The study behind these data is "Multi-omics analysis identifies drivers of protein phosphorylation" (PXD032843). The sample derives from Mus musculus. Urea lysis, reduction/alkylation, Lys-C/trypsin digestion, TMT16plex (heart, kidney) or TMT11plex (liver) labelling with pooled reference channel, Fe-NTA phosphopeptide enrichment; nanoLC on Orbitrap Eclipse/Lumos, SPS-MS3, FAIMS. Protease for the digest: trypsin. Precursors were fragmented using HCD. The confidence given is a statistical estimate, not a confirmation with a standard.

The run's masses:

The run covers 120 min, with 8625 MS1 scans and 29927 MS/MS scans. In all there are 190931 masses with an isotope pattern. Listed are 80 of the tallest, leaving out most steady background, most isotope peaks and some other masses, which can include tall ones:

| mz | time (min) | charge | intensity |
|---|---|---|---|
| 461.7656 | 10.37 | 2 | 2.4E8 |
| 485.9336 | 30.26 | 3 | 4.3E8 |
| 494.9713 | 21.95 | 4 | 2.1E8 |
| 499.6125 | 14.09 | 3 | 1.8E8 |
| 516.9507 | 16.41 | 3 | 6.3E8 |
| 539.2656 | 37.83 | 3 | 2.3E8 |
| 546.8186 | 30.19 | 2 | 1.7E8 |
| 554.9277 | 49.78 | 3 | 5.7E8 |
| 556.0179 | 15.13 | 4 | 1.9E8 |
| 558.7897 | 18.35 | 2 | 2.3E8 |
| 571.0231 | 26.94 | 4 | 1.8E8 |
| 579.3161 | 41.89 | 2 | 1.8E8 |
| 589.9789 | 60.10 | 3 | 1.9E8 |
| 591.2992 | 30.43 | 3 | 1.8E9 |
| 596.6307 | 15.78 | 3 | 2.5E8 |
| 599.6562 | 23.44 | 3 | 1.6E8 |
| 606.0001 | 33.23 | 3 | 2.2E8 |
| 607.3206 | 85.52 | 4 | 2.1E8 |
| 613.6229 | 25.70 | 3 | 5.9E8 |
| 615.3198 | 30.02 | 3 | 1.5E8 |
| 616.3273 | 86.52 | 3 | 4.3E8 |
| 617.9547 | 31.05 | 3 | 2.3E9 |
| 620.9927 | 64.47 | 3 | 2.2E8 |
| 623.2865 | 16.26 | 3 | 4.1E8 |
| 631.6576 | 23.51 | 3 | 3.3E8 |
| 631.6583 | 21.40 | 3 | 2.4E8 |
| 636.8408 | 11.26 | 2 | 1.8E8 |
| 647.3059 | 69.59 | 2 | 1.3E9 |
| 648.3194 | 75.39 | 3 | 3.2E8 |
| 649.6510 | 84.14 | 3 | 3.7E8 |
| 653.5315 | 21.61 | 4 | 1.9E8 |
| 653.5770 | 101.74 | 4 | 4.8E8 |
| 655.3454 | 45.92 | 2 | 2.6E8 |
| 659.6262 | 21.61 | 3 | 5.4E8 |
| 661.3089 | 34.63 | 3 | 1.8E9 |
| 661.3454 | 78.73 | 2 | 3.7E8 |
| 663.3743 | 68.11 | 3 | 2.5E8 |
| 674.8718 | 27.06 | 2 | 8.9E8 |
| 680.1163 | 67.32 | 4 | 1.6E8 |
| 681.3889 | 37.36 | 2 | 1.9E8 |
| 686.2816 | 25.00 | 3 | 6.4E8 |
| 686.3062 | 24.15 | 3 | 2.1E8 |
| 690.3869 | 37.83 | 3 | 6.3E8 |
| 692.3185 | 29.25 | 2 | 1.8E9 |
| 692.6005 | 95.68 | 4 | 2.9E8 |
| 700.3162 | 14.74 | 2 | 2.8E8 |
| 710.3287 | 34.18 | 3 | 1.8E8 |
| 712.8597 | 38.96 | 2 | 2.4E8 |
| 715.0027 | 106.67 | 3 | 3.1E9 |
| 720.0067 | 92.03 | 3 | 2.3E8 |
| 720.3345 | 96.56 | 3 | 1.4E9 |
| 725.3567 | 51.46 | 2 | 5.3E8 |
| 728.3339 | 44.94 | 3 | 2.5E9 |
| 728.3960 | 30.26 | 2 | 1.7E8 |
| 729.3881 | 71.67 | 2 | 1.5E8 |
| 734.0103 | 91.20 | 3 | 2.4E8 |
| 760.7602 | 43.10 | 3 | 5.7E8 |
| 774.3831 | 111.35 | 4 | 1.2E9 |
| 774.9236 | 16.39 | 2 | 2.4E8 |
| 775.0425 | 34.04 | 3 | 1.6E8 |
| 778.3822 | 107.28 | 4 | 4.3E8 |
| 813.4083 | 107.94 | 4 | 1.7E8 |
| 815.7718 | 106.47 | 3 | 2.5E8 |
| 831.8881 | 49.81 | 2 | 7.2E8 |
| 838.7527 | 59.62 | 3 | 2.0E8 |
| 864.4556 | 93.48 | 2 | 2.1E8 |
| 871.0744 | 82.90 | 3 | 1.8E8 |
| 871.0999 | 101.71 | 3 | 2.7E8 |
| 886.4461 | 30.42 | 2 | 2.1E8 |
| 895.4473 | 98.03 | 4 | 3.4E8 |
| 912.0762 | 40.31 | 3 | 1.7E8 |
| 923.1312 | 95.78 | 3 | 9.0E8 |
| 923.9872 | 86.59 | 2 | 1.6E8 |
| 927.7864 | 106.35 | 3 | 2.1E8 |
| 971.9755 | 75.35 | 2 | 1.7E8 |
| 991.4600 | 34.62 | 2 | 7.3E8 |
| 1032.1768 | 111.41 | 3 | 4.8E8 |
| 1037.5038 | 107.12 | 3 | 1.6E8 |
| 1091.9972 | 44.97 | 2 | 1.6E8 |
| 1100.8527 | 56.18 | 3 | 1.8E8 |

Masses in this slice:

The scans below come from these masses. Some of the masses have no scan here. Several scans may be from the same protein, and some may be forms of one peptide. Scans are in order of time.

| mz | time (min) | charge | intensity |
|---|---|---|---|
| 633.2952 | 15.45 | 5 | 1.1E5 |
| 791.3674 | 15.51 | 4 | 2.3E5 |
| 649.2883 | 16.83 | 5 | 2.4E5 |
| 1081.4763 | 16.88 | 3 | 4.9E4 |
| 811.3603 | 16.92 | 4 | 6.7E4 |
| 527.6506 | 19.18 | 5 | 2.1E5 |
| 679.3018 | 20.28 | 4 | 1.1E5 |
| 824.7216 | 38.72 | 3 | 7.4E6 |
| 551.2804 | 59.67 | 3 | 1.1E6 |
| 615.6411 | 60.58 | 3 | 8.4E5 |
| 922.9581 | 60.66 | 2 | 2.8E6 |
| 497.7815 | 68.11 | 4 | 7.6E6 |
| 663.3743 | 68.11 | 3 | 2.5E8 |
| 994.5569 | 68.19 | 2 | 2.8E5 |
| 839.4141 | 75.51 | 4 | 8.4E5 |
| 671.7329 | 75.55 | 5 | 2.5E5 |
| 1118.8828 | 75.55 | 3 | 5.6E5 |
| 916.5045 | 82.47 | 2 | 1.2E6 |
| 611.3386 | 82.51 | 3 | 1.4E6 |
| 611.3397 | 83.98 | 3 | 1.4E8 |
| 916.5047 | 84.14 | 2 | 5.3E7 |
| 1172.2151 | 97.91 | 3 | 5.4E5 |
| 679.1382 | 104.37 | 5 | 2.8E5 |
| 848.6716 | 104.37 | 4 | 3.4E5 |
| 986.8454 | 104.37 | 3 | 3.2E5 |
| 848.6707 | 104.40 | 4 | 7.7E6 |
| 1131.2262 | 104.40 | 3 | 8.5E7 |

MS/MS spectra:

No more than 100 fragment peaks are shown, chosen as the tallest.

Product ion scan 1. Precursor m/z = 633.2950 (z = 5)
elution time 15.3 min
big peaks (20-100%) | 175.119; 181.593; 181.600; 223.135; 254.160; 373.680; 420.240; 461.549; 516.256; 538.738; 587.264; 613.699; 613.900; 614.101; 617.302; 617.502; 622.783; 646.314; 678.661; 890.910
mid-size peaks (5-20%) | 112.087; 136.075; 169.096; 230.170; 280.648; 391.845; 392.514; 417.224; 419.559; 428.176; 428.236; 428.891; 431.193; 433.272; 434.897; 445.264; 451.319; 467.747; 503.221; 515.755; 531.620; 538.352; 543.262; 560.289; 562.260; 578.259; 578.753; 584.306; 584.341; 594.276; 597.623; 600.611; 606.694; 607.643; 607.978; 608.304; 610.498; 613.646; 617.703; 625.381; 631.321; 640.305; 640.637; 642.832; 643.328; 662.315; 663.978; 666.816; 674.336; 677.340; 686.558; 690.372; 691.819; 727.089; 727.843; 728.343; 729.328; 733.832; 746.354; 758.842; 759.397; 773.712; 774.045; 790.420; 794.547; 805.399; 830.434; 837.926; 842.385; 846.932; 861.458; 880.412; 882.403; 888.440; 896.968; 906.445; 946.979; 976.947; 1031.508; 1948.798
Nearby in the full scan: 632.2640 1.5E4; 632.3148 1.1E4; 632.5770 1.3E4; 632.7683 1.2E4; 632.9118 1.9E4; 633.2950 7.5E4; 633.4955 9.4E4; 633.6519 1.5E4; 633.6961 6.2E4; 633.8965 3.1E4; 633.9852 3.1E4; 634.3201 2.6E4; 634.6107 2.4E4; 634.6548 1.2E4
Candidates, best first:
#1 [TMTpro]-DGAERES[Phospho]PRPPAAAEAPAGSDGEDGGRR (confident)
Source protein: La-related protein 1 (Larp1, Q6ZQ58)
Interpreted peaks:
112.09	imm. R-NH3
169.10	int. PA
175.12	y1
223.14	y4^2+
254.16	int. PR
280.65	y5^2+
373.68	y7^2+
391.85	y12^3+
417.22	b5^2+
420.24	b1
428.18	int. PAGSD
428.24	y4-NH3
431.19	y8^2+
445.26	y4
461.55	b9^3+
503.22	y10^2+
516.26	b7-H3PO4^2+
538.74	y11^2+
543.26	y5-NH3
560.29	y5
578.26	y12-H2O^2+
578.75	y12-NH3^2+
587.26	y12^2+
594.28	y19^3+
613.70	parent-H3PO4^5+
613.90	parent-H3PO4^5+ isotope
614.10	parent-H3PO4^5+ 2nd isotope
622.78	y13^2+
640.31	b15^3+
640.64	b15^3+ isotope
642.83	b9-H3PO4^2+
643.33	b9-H3PO4^2+ isotope
646.31	y20^3+
663.98	b16^3+
677.34	b4
678.66	y21^3+
691.82	b9^2+
728.34	y7-H2O
729.33	y7-NH3
746.35	y7
842.39	y18^2+
882.40	y19-NH3^2+
890.91	y19^2+
1031.51	b7-H3PO4

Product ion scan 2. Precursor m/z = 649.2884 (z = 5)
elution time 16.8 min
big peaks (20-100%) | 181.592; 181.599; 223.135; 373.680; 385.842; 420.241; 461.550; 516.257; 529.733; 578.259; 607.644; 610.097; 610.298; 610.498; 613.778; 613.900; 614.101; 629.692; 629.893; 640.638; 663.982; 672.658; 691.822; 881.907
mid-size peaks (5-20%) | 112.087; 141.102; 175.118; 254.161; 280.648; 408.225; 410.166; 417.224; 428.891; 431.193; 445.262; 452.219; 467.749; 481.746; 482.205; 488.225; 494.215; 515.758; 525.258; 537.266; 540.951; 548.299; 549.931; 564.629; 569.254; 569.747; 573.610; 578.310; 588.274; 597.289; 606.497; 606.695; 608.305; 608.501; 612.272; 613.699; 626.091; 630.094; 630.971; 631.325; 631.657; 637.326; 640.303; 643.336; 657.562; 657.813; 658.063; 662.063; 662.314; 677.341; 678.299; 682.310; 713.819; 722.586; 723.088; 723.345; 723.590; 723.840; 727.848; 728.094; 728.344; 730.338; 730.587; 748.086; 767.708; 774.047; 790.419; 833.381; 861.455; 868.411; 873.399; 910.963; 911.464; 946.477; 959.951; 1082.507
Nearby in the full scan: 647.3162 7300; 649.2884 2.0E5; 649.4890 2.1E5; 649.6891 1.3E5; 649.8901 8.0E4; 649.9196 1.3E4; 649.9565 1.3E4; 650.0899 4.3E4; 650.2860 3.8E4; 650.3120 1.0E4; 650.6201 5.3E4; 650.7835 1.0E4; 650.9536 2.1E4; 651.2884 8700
Against scan 1, the neutral mass is about 79.97 Da heavier. The peaks in common include scan 1's b15^3+, b16^3+, y1, y4, y4^2+, y5^2+, y7^2+ and y8^2+.
Candidates, best first:
#1 [TMTpro]-DGAERES[Phospho]PRPPAAAEAPAGS[Phospho]DGEDGGRR (confident)
Source protein: La-related protein 1 (Larp1, Q6ZQ58)
Interpreted peaks:
112.09	imm. R-NH3
175.12	y1
223.14	y4^2+
254.16	int. PR
280.65	y5^2+
373.68	y7^2+
408.23	int. PPAAA
417.22	b5^2+
420.24	b1
431.19	y8^2+
445.26	y4
461.55	b9^3+
481.75	b6^2+
494.22	y10-H3PO4^2+
516.26	b7-H3PO4^2+
529.73	y11-H3PO4^2+
537.27	int. PPAAAE
548.30	b3
549.93	b12^3+
573.61	b13^3+
578.26	y12-H3PO4^2+
597.29	b14^3+
629.69	parent-H3PO4^5+
629.89	parent-H3PO4^5+ isotope
630.09	parent-H3PO4^5+ 2nd isotope
640.30	b15^3+
640.64	b15^3+ isotope
663.98	b16^3+
677.34	b4
678.30	y14-H3PO4^2+
691.82	b9^2+
713.82	y15-H3PO4^2+
728.34	y7-H2O
833.38	y18-H3PO4^2+
881.91	y19-H3PO4^2+
910.96	b15-H3PO4^2+
911.46	b15-H3PO4^2+ isotope
946.48	b16-H3PO4^2+
959.95	b15^2+

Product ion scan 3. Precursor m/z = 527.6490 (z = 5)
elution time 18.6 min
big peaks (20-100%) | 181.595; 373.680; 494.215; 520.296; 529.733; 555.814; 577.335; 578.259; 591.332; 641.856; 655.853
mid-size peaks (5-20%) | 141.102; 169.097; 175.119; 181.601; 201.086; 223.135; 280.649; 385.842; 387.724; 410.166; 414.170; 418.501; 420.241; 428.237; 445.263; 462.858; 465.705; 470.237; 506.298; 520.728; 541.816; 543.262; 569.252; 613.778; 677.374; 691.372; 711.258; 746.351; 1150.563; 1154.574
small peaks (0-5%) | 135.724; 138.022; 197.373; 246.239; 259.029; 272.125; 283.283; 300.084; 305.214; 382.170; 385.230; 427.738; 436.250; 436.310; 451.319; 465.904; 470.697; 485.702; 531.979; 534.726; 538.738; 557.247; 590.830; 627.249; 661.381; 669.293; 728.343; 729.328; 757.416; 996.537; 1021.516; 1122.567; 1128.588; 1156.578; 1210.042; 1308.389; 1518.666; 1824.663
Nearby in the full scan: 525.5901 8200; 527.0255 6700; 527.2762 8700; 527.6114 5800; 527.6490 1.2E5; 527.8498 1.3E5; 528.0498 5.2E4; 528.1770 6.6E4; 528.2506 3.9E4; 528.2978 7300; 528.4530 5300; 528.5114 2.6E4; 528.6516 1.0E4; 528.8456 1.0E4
Relative to scan 1, the neutral mass is about 528.23 Da lighter. Shared peaks include scan 1's y1, y4, y4^2+, y5^2+, y7 and y7^2+.
Candidates, best first:
#1 [TMTpro]-ESPRPPAAAEAPAGS[Phospho]DGEDGGRR (confident)
Source protein: La-related protein 1 (Larp1, Q6ZQ58)
Interpreted peaks:
141.10	int. PA-CO
169.10	int. PA
175.12	y1
201.09	int. AE
223.14	y4^2+
272.13	int. AAE
280.65	y5^2+
305.21	tag ion
373.68	y7^2+
387.72	b4^2+
418.50	y12^3+
427.74	b5-NH3^2+
428.24	y4-NH3
436.25	b5^2+
445.26	y4
465.71	y9-H3PO4^2+
494.22	y10-H3PO4^2+
520.30	b7^2+
529.73	y11-H3PO4^2+
543.26	y5-NH3
555.81	b8^2+
578.26	y12-H3PO4^2+
591.33	b9^2+
613.78	y13-H3PO4^2+
627.25	y12^2+
655.85	b10^2+
691.37	b11^2+
728.34	y7-H2O
729.33	y7-NH3
746.35	y7
757.42	b4-NH3

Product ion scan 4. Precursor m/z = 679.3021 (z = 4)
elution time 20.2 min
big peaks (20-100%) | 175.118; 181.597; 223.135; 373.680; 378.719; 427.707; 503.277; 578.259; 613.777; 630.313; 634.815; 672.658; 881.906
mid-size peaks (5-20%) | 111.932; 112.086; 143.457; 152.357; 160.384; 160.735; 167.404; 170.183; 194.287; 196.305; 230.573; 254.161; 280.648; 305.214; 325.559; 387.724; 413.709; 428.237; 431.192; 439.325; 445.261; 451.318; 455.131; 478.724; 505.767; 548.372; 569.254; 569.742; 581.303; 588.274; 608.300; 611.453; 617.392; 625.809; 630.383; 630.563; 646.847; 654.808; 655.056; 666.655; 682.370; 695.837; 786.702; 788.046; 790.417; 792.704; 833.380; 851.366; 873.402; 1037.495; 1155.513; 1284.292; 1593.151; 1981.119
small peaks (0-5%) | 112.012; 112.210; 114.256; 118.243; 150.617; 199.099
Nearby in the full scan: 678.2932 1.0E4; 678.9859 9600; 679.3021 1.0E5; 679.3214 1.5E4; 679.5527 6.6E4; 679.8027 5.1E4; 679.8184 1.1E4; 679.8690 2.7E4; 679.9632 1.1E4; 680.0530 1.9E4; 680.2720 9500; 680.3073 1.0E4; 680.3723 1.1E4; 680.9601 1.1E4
Compared with scan 3, the neutral mass is about 79.97 Da heavier. Shared peaks include scan 3's y1, y4, y4^2+, y5^2+ and y7^2+. Shifted by that mass, divided by the ion's charge: that scan's b4^2+ to 427.71, b10^2+ to 695.84.
Candidates, best first:
#1 [TMTpro]-ES[Phospho]PRPPAAAEAPAGS[Phospho]DGEDGGRR (fairly confident)
Source protein: La-related protein 1 (Larp1, Q6ZQ58)
Interpreted peaks:
112.09	imm. R-NH3
175.12	y1
223.14	y4^2+
280.65	y5^2+
305.21	tag ion
373.68	y7^2+
378.72	b4-H3PO4^2+
427.71	b4^2+
428.24	y4-NH3
431.19	y8^2+
445.26	y4
503.28	b2-H3PO4
578.26	y12-H3PO4^2+
613.78	y13-H3PO4^2+
646.85	b10-H3PO4^2+
654.81	parent-H3PO4^4+
655.06	parent-H3PO4^4+ isotope
682.37	b11-H3PO4^2+
695.84	b10^2+
833.38	y18-H3PO4^2+
881.91	y19-H3PO4^2+
1155.51	y12-H3PO4

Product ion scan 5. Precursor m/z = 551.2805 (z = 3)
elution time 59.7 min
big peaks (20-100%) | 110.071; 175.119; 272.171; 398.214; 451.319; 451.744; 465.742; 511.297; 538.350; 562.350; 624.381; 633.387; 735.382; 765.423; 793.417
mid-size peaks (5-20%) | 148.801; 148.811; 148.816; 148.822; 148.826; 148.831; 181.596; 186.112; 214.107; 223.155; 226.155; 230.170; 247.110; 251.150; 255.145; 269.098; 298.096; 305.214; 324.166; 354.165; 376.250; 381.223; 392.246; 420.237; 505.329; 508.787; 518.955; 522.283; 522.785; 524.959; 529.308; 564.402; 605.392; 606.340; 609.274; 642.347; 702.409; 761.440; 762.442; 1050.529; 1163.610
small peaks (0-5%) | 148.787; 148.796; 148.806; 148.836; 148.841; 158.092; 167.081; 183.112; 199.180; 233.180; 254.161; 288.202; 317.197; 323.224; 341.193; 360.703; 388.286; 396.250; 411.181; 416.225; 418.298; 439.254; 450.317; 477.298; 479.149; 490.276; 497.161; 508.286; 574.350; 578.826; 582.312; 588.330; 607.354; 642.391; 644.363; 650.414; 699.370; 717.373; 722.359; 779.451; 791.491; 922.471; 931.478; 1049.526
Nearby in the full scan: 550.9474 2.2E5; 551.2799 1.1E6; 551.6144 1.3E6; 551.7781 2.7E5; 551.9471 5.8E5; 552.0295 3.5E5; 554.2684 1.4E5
Candidates, best first:
#1 [TMTpro]-SLGAC[Carbamidomethyl]HLLGS[Phospho]PR (confident)
Source protein: Nuclear factor of activated T-cells, cytoplasmic 1 (Nfatc1, O88942)
Interpreted peaks:
110.07	imm. H
158.09	y1-NH3
175.12	y1
223.16	int. HL-CO
251.15	int. HL
254.16	y2-H2O
255.15	y2-NH3
272.17	y2
298.10	int. C[Carbamidomethyl]H
305.21	tag ion
341.19	y3-H3PO4
381.22	y7-H3PO4^2+
392.25	b1
398.21	y4-H3PO4
411.18	int. C[Carbamidomethyl]HL
465.74	b6^2+
505.33	b2
511.30	y5-H3PO4
522.28	b7^2+
522.79	b7^2+ isotope
562.35	b3
578.83	b8^2+
605.39	a4
609.27	y5
624.38	y6-H3PO4
633.39	b4
722.36	y6
761.44	y7-H3PO4
765.42	a5
793.42	b5
1049.53	y10-H3PO4

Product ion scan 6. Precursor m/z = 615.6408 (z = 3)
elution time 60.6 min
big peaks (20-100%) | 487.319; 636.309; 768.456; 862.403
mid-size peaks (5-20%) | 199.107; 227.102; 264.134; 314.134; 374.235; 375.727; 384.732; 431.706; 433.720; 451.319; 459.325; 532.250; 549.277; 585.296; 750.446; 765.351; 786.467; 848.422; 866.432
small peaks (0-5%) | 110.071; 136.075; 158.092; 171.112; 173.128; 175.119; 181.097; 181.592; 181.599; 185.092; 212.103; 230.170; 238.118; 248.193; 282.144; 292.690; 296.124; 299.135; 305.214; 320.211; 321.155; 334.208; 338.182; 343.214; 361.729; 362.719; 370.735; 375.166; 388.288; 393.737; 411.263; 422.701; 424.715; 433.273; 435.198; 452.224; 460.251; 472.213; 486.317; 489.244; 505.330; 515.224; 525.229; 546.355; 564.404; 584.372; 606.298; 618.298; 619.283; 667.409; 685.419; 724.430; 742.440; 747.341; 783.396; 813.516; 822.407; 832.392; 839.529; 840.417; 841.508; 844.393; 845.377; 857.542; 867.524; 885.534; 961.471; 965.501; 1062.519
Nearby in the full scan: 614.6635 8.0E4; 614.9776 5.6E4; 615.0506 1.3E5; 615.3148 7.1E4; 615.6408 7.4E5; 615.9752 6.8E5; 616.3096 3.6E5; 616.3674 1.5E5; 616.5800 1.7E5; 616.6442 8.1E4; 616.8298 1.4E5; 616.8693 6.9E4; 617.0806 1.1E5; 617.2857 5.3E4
Candidates, best first:
#1 [TMTpro]-S[Phospho]LPTTVPESPNYR (confident)
Source protein: La-related protein 1 (Larp1, Q6ZQ58)
Interpreted peaks:
136.08	imm. Y
158.09	y1-NH3
171.11	int. PT-CO
175.12	y1
181.10	int. PT-H2O
185.09	int. SP
199.11	int. PT
212.10	int. PN
227.10	int. PE
296.12	int. PES-H2O
299.14	int. SPN
305.21	tag ion
314.13	int. PES
321.16	y2-NH3
338.18	y2
375.17	int. PNY
422.70	y7-H2O^2+
431.71	y7^2+
435.20	y3-NH3
452.22	y3
472.21	b1
487.32	b2-H3PO4
525.23	int. PESPN
532.25	y4-NH3
549.28	y4
584.37	b3-H3PO4
585.30	b2
618.30	y5-H2O
619.28	y5-NH3
636.31	y5
685.42	b4-H3PO4
747.34	y6-H2O
765.35	y6
783.40	b4
786.47	b5-H3PO4
844.39	y7-H2O
845.38	y7-NH3
862.40	y7
866.43	b5-H2O
885.53	b6-H3PO4
961.47	y8
965.50	b6-H2O
1062.52	y9

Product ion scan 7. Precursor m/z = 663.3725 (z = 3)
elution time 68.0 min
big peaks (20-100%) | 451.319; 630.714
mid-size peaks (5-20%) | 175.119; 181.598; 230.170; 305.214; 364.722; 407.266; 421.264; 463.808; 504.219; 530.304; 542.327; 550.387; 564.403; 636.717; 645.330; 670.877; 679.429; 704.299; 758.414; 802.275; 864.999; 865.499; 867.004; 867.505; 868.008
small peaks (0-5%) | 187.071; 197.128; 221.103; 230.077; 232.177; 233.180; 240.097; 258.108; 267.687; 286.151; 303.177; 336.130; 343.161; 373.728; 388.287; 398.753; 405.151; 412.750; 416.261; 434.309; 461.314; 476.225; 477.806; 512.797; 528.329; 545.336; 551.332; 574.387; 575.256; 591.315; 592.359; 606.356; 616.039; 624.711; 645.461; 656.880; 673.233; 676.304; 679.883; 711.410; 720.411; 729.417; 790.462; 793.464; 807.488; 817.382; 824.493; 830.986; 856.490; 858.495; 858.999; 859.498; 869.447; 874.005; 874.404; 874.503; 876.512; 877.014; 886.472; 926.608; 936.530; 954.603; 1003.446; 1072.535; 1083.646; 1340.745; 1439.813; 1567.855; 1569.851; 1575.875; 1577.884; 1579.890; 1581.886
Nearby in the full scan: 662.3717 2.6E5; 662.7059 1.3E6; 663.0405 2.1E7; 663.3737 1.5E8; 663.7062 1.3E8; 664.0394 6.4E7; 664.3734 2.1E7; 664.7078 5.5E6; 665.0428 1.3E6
Candidates, best first:
#1 [TMTpro]-RTPS[Phospho]LLEQEVK[TMTpro] (fairly confident)
Source protein: Solute carrier family 2, facilitated glucose transporter member 4 (Slc2a4, P14142)
Interpreted peaks:
240.10	int. EQ-H2O
258.11	int. EQ
305.21	tag ion
364.72	b4-H3PO4^2+
421.26	b5-H3PO4^2+
451.32	y1
461.31	b1
477.81	b6-H3PO4^2+
542.33	b7-H3PO4^2+
545.34	b2-NH3
550.39	y2
591.32	b7^2+
606.36	b8-H3PO4^2+
630.71	parent-H3PO4^3+
670.88	b9-H3PO4^2+
679.43	y3
720.41	b10-H3PO4^2+
790.46	y4-NH3
807.49	y4
936.53	y5
954.60	b6-H3PO4
1083.65	b7-H3PO4
1340.75	b9-H3PO4
1439.81	b10-H3PO4

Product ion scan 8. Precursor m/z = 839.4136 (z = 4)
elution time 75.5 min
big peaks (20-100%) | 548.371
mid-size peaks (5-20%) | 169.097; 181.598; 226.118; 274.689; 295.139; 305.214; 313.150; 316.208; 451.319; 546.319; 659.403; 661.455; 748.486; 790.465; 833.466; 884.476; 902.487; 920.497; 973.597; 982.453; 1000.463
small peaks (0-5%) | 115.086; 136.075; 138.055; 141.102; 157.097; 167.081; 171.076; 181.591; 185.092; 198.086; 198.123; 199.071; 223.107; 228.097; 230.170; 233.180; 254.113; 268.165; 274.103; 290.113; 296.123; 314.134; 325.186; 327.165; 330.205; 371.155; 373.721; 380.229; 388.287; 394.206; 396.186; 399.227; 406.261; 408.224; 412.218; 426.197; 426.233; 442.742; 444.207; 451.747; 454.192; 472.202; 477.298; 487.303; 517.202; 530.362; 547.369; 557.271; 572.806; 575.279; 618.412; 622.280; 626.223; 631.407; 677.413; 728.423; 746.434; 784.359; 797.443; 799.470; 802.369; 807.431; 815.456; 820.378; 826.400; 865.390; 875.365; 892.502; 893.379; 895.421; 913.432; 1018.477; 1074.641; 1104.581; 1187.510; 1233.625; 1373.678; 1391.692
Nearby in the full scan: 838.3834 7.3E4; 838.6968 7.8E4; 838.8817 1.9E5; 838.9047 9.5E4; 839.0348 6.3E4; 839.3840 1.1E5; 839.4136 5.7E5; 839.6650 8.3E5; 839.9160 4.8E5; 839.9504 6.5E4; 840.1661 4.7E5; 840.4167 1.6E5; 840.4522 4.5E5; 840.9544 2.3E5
Candidates, best first:
#1 [TMTpro]-TAS[Phospho]ISSSPSEGTPAVGSYGC[Carbamidomethyl]TPQSLPK[TMTpro] (fairly confident)
Source protein: La-related protein 1 (Larp1, Q6ZQ58)
Interpreted peaks:
136.08	imm. Y
141.10	int. PA-CO
157.10	int. VG
167.08	int. SP-H2O
169.10	int. PA
185.09	int. SP
198.12	int. PQ-CO
226.12	int. PQ
268.17	int. PAV
274.10	int. SEG
274.69	y2^2+
295.14	int. PQS-H2O
296.12	int. PSE-H2O
305.21	tag ion
313.15	int. PQS
314.13	int. PSE
325.19	int. PAVG
327.17	int. TPQ
371.16	int. PSEG
406.26	b1
412.22	int. PAVGS
426.23	int. PQSL
451.32	y1
472.20	int. PSEGT
477.30	b2
487.30	y6^2+
530.36	y2-H2O
546.32	b3-H3PO4
548.37	y2
575.28	int. PAVGSY
659.40	b4-H3PO4
661.46	y3
746.43	b5-H3PO4
748.49	y4
826.40	b5-H2O
833.47	b6-H3PO4
913.43	b6-H2O
920.50	b7-H3PO4
973.60	y6
1000.46	b7-H2O
1018.48	b7
1074.64	y7
1104.58	b9-H3PO4
1233.63	b10-H3PO4
1391.69	b12-H3PO4

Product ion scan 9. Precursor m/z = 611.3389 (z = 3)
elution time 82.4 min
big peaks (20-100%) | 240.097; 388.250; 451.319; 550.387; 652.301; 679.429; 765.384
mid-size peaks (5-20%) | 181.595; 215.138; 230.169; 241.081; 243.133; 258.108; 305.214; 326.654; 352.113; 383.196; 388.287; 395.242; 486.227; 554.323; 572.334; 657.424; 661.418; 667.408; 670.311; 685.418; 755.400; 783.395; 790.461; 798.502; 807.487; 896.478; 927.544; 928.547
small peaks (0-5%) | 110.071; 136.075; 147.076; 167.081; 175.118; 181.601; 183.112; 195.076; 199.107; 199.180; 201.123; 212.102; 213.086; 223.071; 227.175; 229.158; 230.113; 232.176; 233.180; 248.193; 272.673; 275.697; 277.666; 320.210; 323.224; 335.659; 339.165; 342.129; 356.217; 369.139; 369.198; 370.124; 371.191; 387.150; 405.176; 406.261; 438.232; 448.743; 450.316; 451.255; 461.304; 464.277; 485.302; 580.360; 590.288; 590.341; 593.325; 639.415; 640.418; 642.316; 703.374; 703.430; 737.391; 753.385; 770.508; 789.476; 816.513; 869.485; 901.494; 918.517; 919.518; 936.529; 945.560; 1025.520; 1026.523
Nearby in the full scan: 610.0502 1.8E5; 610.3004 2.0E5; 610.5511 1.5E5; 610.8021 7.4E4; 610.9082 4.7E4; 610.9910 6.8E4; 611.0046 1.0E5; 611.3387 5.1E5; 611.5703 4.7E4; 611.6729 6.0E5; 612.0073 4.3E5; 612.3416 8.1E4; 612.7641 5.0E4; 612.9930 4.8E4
Compared with scan 7, this peptide measures about 156.10 Da lighter. The peaks in common include scan 7's y1, y2, y3, y4 and y5.
Candidates, best first:
#1 [TMTpro]-T[Phospho]PSLLEQEVK[TMTpro] (confident)
Source protein: Solute carrier family 2, facilitated glucose transporter member 4 (Slc2a4, P14142)
Interpreted peaks:
183.11	int. SL-H2O
199.18	int. LL-CO
201.12	int. SL
215.14	int. LE-CO
227.18	int. LL
230.11	int. EQ-CO
240.10	int. EQ-H2O
243.13	int. LE
258.11	int. EQ
275.70	y2^2+
305.21	tag ion
356.22	int. LLE
369.14	int. EQE-H2O
371.19	int. LEQ
387.15	int. EQE
395.24	y4-H2O^2+
451.32	y1
485.30	b2-H3PO4
486.23	b1
550.39	y2
572.33	b3-H3PO4
642.32	a3
652.30	b3-H2O
661.42	y3-H2O
670.31	b3
679.43	y3
685.42	b4-H3PO4
755.40	a4
765.38	b4-H2O
783.40	b4
789.48	y4-H2O
790.46	y4-NH3
798.50	b5-H3PO4
807.49	y4
896.48	b5
918.52	y5-H2O
919.52	y5-H2O isotope
927.54	b6-H3PO4
928.55	b6-H3PO4 isotope
936.53	y5
1025.52	b6
1026.52	b6 isotope

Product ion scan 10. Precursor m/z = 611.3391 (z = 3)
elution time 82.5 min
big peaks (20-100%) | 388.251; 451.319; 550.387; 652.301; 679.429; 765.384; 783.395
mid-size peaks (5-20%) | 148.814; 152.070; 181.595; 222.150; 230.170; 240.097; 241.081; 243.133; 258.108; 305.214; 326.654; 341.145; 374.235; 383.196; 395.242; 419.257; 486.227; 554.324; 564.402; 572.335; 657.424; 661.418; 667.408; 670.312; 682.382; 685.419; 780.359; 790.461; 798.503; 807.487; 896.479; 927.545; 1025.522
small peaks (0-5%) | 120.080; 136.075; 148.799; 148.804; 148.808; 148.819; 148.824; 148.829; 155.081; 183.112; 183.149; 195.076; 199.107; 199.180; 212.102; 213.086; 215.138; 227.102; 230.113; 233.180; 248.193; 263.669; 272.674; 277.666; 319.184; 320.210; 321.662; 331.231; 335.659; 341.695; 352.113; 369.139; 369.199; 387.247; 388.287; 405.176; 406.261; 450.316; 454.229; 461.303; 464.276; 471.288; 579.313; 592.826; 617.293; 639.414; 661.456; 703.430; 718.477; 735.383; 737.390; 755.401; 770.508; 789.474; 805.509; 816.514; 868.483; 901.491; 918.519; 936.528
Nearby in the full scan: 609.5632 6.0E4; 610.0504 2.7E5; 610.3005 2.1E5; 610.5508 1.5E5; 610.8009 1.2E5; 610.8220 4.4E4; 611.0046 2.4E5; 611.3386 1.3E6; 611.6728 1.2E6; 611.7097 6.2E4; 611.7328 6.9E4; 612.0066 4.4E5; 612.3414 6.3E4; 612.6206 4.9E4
The same precursor as scan 9 and at about the same time. Shared peaks include scan 9's b4, b5, b6, y1, y2, y3, y4 and y5.
Candidates, best first:
#1 [TMTpro]-T[Phospho]PSLLEQEVK[TMTpro] (confident)
Source protein: Solute carrier family 2, facilitated glucose transporter member 4 (Slc2a4, P14142)
Interpreted peaks:
215.14	int. LE-CO
230.11	int. EQ-CO
240.10	int. EQ-H2O
243.13	int. LE
258.11	int. EQ
305.21	tag ion
395.24	y4-H2O^2+
451.32	y1
486.23	b1
550.39	y2
572.34	b3-H3PO4
652.30	b3-H2O
661.42	y3-H2O
670.31	b3
679.43	y3
685.42	b4-H3PO4
755.40	a4
765.38	b4-H2O
783.40	b4
789.47	y4-H2O
790.46	y4-NH3
798.50	b5-H3PO4
807.49	y4
868.48	a5
896.48	b5
918.52	y5-H2O
927.55	b6-H3PO4
936.53	y5
1025.52	b6

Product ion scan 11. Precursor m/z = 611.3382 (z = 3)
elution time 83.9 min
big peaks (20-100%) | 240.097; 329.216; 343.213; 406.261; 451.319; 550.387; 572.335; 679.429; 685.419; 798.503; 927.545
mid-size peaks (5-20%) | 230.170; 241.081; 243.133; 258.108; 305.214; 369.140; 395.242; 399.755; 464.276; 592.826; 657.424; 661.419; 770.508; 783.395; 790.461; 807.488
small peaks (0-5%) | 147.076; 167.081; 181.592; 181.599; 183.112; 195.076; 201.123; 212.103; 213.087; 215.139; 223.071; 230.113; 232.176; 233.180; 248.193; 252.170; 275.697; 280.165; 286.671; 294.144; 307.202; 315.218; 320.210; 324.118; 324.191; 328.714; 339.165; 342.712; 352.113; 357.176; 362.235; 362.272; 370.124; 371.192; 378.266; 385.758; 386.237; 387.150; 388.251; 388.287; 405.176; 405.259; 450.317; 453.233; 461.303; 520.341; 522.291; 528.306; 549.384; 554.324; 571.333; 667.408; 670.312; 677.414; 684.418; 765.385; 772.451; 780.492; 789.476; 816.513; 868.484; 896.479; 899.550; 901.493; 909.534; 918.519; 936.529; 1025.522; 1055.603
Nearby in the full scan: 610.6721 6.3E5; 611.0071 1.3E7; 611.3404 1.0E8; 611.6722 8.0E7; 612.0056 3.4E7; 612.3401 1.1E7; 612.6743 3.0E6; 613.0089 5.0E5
The same precursor as scan 9, but 2 min later. A modification may sit on another residue here, which would move the fragments between the two sites. The peaks in common include scan 9's b5, b6, y1, y2, y2^2+, y3, y4 and y5.
Candidates, best first:
#1 [TMTpro]-TPS[Phospho]LLEQEVK[TMTpro] (fairly confident)
Source protein: Solute carrier family 2, facilitated glucose transporter member 4 (Slc2a4, P14142)
Interpreted peaks:
215.14	int. LE-CO
230.11	int. EQ-CO
240.10	int. EQ-H2O
243.13	int. LE
258.11	int. EQ
275.70	y2^2+
305.21	tag ion
339.17	int. QEV-H2O
357.18	int. QEV
369.14	int. EQE-H2O
371.19	int. LEQ
378.27	a1
387.15	int. EQE
395.24	y4-H2O^2+
406.26	b1
451.32	y1
550.39	y2
572.34	b3-H3PO4
661.42	y3-H2O
670.31	b3
679.43	y3
685.42	b4-H3PO4
765.39	b4-H2O
783.40	b4
789.48	y4-H2O
790.46	y4-NH3
798.50	b5-H3PO4
807.49	y4
868.48	a5
896.48	b5
918.52	y5-H2O
927.55	b6-H3PO4
936.53	y5
1025.52	b6
1055.60	b7-H3PO4

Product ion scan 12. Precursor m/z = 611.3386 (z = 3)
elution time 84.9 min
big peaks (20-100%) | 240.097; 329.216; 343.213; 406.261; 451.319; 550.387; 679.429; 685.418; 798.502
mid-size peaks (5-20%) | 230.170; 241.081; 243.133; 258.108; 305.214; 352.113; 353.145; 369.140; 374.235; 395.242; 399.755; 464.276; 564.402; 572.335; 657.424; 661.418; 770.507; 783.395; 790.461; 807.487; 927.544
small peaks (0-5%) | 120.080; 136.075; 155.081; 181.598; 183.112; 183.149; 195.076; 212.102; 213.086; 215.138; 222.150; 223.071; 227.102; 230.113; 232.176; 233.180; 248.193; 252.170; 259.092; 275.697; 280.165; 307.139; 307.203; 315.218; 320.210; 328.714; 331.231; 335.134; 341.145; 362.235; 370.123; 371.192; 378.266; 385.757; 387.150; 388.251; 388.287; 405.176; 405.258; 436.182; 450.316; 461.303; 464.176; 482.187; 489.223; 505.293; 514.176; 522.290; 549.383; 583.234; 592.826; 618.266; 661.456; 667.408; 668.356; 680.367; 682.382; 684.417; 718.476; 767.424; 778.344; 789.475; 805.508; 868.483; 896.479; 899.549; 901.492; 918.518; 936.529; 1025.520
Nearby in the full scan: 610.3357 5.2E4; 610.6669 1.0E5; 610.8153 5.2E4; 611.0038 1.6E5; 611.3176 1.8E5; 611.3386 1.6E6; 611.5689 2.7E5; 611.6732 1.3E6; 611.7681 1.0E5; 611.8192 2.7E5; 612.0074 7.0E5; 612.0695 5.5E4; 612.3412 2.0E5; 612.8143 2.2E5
The same precursor as scan 9, but 3 min later. A modification may sit on another residue here, which would move the fragments between the two sites. Recurring here: scan 9's b5, b6, y1, y2, y2^2+, y3, y4 and y5.
Candidates, best first:
#1 [TMTpro]-TPS[Phospho]LLEQEVK[TMTpro] (confident)
Source protein: Solute carrier family 2, facilitated glucose transporter member 4 (Slc2a4, P14142)
Interpreted peaks:
215.14	int. LE-CO
230.11	int. EQ-CO
240.10	int. EQ-H2O
243.13	int. LE
258.11	int. EQ
275.70	y2^2+
305.21	tag ion
369.14	int. EQE-H2O
371.19	int. LEQ
378.27	a1
387.15	int. EQE
395.24	y4-H2O^2+
406.26	b1
451.32	y1
550.39	y2
572.34	b3-H3PO4
661.42	y3-H2O
679.43	y3
685.42	b4-H3PO4
783.40	b4
789.48	y4-H2O
790.46	y4-NH3
798.50	b5-H3PO4
807.49	y4
868.48	a5
896.48	b5
918.52	y5-H2O
927.54	b6-H3PO4
936.53	y5
1025.52	b6

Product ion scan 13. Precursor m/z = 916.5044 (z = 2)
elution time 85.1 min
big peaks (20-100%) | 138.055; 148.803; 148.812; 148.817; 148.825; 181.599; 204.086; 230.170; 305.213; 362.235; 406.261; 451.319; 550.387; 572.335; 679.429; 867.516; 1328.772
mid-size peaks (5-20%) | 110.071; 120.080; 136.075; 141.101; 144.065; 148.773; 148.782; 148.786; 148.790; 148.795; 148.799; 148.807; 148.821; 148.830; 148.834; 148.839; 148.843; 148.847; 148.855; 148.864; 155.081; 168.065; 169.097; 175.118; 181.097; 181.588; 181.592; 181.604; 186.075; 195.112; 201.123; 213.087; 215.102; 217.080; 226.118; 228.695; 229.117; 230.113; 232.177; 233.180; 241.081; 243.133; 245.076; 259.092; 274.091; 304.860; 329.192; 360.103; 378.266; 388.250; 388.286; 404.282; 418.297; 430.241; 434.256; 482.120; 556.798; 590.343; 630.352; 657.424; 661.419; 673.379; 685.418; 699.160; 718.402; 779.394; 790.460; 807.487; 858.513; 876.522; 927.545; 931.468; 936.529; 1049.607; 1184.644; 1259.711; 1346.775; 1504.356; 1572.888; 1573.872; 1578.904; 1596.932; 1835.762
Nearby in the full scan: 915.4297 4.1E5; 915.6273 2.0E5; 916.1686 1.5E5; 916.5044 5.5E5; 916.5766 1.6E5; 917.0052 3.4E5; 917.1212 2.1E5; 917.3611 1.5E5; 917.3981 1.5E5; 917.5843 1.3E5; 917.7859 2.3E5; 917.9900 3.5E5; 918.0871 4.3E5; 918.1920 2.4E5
The same neutral mass as scan 12, at another charge and at about the same time. The peaks in common include scan 12's b1, y1, y2, y3, y4 and y5.
Candidates, best first:
#1 [TMTpro]-TPS[Phospho]LLEQEVK[TMTpro] (confident)
Source protein: Solute carrier family 2, facilitated glucose transporter member 4 (Slc2a4, P14142)
Interpreted peaks:
305.21	tag ion
378.27	a1
406.26	b1
451.32	y1
550.39	y2
572.34	b3-H3PO4
661.42	y3-H2O
679.43	y3
685.42	b4-H3PO4
790.46	y4-NH3
807.49	y4
867.52	parent-H3PO4^2+
927.55	b6-H3PO4
936.53	y5
1049.61	y6
1184.64	b8-H3PO4
1328.77	y9-H3PO4

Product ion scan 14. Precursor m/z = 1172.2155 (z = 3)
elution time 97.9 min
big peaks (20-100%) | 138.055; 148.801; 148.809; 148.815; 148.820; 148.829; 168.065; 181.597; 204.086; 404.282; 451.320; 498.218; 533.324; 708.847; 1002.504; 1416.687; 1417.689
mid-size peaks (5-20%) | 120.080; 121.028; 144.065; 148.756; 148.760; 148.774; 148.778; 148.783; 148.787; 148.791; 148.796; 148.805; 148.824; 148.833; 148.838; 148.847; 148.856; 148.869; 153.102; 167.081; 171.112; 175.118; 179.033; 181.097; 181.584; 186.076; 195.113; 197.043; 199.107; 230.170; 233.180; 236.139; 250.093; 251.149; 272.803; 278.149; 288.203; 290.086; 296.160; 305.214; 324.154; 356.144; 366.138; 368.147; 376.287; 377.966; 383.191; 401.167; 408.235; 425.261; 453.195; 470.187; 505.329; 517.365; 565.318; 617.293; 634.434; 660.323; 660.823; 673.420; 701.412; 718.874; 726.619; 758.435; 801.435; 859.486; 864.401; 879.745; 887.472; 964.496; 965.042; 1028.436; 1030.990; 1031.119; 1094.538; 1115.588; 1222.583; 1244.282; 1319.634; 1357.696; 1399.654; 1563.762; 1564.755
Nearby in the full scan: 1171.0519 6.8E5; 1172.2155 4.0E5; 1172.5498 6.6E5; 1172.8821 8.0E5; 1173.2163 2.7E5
Candidates, best first:
#1 [TMTpro]-VEPAGEDLGTT[Phospho]PPTSDFPPEEYTFQHLR (leaning)
#2 [TMTpro]-VEPAGEDLGT[Phospho]TPPTSDFPPEEYTFQHLR (doubtful)
The site of the modification is ambiguous.
Source protein: Nuclear factor of activated T-cells, cytoplasmic 1 (Nfatc1, O88942)
Interpreted peaks for the first candidate:
120.08	imm. F
175.12	y1
278.15	int. PPT-H2O
288.20	y2
296.16	int. PPT
305.21	tag ion
324.15	int. PPE
356.14	int. PEE
376.29	a1
383.19	int. PPTS
401.17	int. PTSD
404.28	b1
408.24	y3-NH3
425.26	y3
453.20	int. PPEE
470.19	int. PAGED
498.22	int. PPTSD
505.33	a2
533.32	b2
660.32	y10^2+
660.82	y10^2+ isotope
673.42	a4
701.41	b4
708.85	y11^2+
758.44	b5
801.44	y6
859.49	a6
887.47	b6
964.50	y7
1002.50	b7
1030.99	y17^2+
1115.59	b8
1222.58	y9
1319.63	y10
1399.65	y11-NH3
1416.69	y11
1417.69	y11 isotope
1563.76	y12
1564.76	y12 isotope

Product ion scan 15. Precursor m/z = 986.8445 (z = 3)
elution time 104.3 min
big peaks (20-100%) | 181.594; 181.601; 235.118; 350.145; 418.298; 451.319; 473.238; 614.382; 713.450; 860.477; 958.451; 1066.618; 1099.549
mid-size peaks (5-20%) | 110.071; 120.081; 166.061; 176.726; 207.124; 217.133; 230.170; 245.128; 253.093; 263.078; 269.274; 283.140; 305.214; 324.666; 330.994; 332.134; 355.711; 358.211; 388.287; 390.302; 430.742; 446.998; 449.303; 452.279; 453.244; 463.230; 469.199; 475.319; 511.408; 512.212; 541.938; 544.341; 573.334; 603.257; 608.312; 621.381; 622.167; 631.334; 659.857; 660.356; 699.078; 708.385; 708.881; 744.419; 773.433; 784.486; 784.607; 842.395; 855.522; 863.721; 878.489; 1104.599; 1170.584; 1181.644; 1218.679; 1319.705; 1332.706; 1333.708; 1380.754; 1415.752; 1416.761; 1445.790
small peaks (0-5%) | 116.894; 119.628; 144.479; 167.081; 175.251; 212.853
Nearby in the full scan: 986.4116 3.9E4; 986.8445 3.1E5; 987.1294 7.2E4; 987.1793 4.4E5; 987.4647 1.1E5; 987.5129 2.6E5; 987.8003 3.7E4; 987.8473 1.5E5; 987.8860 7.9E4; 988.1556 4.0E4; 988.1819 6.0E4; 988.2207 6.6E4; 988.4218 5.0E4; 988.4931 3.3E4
Candidates, best first:
#1 [TMTpro]-IGS[Phospho]TTNPFLDIPHDPNAAVYK[TMTpro] (leaning)
#2 [TMTpro]-IGST[Phospho]TNPFLDIPHDPNAAVYK[TMTpro] (doubtful)
#3 [TMTpro]-IGSTT[Phospho]NPFLDIPHDPNAAVYK[TMTpro] (doubtful)
The site of the modification is ambiguous.
Source protein: PH and SEC7 domain-containing protein 3 (Psd3, Q2PFD7)
Interpreted peaks for the first candidate:
110.07	imm. H
120.08	imm. F
283.14	int. PNA
305.21	tag ion
350.15	int. PHD
358.21	int. PFL
390.30	a1
418.30	b1
451.32	y1
453.24	int. PNAAV
463.23	int. DIPH
473.24	int. PFLD
475.32	b2
544.34	b3-H3PO4
614.38	y2
659.86	y9^2+
660.36	y9^2+ isotope
708.39	y10^2+
708.88	y10^2+ isotope
713.45	y3
784.49	y4
855.52	y5
860.48	b6-H3PO4
958.45	b6
1066.62	y7
1104.60	b8-H3PO4
1181.64	y8
1332.71	b10-H3PO4
1333.71	b10-H3PO4 isotope
1415.75	y10
1416.76	y10 isotope
1445.79	b11-H3PO4

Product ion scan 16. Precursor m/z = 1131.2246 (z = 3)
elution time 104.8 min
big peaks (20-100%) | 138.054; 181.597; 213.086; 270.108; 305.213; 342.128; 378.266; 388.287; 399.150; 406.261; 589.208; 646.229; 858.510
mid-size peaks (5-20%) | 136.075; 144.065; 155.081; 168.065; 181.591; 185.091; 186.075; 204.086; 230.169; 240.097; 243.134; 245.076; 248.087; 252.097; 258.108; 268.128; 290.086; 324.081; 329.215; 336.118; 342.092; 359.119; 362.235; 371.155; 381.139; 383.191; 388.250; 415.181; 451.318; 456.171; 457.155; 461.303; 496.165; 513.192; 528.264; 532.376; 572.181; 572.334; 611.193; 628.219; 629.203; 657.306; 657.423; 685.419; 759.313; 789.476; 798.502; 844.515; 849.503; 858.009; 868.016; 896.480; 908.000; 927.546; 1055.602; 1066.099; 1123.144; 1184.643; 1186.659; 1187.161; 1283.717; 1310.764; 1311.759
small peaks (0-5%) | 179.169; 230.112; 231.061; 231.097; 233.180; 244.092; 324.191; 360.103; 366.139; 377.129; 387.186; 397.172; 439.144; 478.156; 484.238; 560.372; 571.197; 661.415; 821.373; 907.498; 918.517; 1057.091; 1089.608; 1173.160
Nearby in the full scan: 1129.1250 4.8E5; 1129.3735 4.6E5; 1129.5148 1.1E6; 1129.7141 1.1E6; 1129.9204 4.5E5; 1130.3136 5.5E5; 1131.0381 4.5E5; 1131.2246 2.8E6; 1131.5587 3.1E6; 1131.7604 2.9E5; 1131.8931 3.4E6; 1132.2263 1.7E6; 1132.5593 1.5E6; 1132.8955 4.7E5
Candidates, best first:
#1 [TMTpro]-TPS[Phospho]LLEQEVK[TMTpro]PSTELEYLGPDEND (fairly confident)
Source protein: Solute carrier family 2, facilitated glucose transporter member 4 (Slc2a4, P14142)
Interpreted peaks:
136.08	imm. Y
231.06	y2-NH3
248.09	y2
270.11	int. GPD
305.21	tag ion
342.13	int. PDE
359.12	y3-H2O
360.10	y3-NH3
377.13	y3
378.27	a1
383.19	int. LGPD
399.15	int. GPDE
406.26	b1
415.18	int. PSTE
456.17	int. PDEN
528.26	int. PSTEL
571.20	y5-H2O
572.18	y5-NH3
572.33	b3-H3PO4
589.21	y5
628.22	y6-H2O
629.20	y6-NH3
646.23	y6
657.31	int. PSTELE
661.42	int. EVK[TMTpro]
685.42	b4-H3PO4
759.31	y7
789.48	int. QEVK[TMTpro]
798.50	b5-H3PO4
858.51	b10-H3PO4^2+
896.48	b5
907.50	b10^2+
908.00	b10^2+ isotope
927.55	b6-H3PO4
1055.60	b7-H3PO4
1184.64	b8-H3PO4
1186.66	b16-H3PO4^2+
1187.16	b16-H3PO4^2+ isotope
1283.72	b9-H3PO4

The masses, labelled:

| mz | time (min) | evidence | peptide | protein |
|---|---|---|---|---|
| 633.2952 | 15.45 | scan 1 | [TMTpro]-DGAERES[Phospho]PRPPAAAEAPAGSDGEDGGRR | Larp1 |
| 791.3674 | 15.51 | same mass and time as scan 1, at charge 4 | [TMTpro]-DGAERES[Phospho]PRPPAAAEAPAGSDGEDGGRR | Larp1 |
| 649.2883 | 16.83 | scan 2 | [TMTpro]-DGAERES[Phospho]PRPPAAAEAPAGS[Phospho]DGEDGGRR | Larp1 |
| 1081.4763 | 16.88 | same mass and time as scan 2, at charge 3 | [TMTpro]-DGAERES[Phospho]PRPPAAAEAPAGS[Phospho]DGEDGGRR | Larp1 |
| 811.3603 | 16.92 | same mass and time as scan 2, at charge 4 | [TMTpro]-DGAERES[Phospho]PRPPAAAEAPAGS[Phospho]DGEDGGRR | Larp1 |
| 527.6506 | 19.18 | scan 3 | [TMTpro]-ESPRPPAAAEAPAGS[Phospho]DGEDGGRR | Larp1 |
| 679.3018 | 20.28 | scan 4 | [TMTpro]-ES[Phospho]PRPPAAAEAPAGS[Phospho]DGEDGGRR | Larp1 |
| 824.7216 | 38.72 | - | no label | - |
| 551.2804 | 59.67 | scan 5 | [TMTpro]-SLGAC[Carbamidomethyl]HLLGS[Phospho]PR | Nfatc1 |
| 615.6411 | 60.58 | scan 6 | [TMTpro]-S[Phospho]LPTTVPESPNYR | Larp1 |
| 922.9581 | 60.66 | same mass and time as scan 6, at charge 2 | [TMTpro]-S[Phospho]LPTTVPESPNYR | Larp1 |
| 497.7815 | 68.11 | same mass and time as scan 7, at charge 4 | [TMTpro]-RTPS[Phospho]LLEQEVK[TMTpro] | Slc2a4 |
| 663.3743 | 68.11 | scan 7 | [TMTpro]-RTPS[Phospho]LLEQEVK[TMTpro] | Slc2a4 |
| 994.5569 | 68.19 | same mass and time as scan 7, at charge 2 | [TMTpro]-RTPS[Phospho]LLEQEVK[TMTpro] | Slc2a4 |
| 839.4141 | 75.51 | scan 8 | [TMTpro]-TAS[Phospho]ISSSPSEGTPAVGSYGC[Carbamidomethyl]TPQSLPK[TMTpro] | Larp1 |
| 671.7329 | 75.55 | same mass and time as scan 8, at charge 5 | [TMTpro]-TAS[Phospho]ISSSPSEGTPAVGSYGC[Carbamidomethyl]TPQSLPK[TMTpro] | Larp1 |
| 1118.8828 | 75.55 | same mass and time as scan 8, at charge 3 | [TMTpro]-TAS[Phospho]ISSSPSEGTPAVGSYGC[Carbamidomethyl]TPQSLPK[TMTpro] | Larp1 |
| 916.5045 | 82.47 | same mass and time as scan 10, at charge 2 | [TMTpro]-T[Phospho]PSLLEQEVK[TMTpro] | Slc2a4 |
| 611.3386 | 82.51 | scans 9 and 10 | [TMTpro]-T[Phospho]PSLLEQEVK[TMTpro] | Slc2a4 |
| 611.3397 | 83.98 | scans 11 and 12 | [TMTpro]-TPS[Phospho]LLEQEVK[TMTpro] | Slc2a4 |
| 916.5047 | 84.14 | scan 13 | [TMTpro]-TPS[Phospho]LLEQEVK[TMTpro] | Slc2a4 |
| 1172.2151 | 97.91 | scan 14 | [TMTpro]-VEPAGEDLGTT[Phospho]PPTSDFPPEEYTFQHLR (site uncertain) | Nfatc1 |
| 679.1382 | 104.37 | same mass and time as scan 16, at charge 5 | [TMTpro]-TPS[Phospho]LLEQEVK[TMTpro]PSTELEYLGPDEND | Slc2a4 |
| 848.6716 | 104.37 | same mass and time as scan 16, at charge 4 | [TMTpro]-TPS[Phospho]LLEQEVK[TMTpro]PSTELEYLGPDEND | Slc2a4 |
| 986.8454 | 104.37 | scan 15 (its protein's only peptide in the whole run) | [TMTpro]-IGS[Phospho]TTNPFLDIPHDPNAAVYK[TMTpro] (site uncertain) | Psd3 (rests on one peptide) |
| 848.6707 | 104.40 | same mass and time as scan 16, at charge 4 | [TMTpro]-TPS[Phospho]LLEQEVK[TMTpro]PSTELEYLGPDEND | Slc2a4 |
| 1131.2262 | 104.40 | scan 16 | [TMTpro]-TPS[Phospho]LLEQEVK[TMTpro]PSTELEYLGPDEND | Slc2a4 |

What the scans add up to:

- Scans 1, 2, 3, 4, 6 and 8: 4 peptides of La-related protein 1 (Larp1, Q6ZQ58). These scans cover residues 62-89, 743-755 and 822-848 of its 1072 residues.
- Scans 5 and 14: 2 peptides of Nuclear factor of activated T-cells, cytoplasmic 1 (Nfatc1, O88942). These scans cover residues 226-237 and 352-379 of its 717 residues.
- Scans 7, 9, 10, 11, 12, 13 and 16: 3 peptides of Solute carrier family 2, facilitated glucose transporter member 4 (Slc2a4, P14142). These scans cover residues 485-509 of its 509 residues.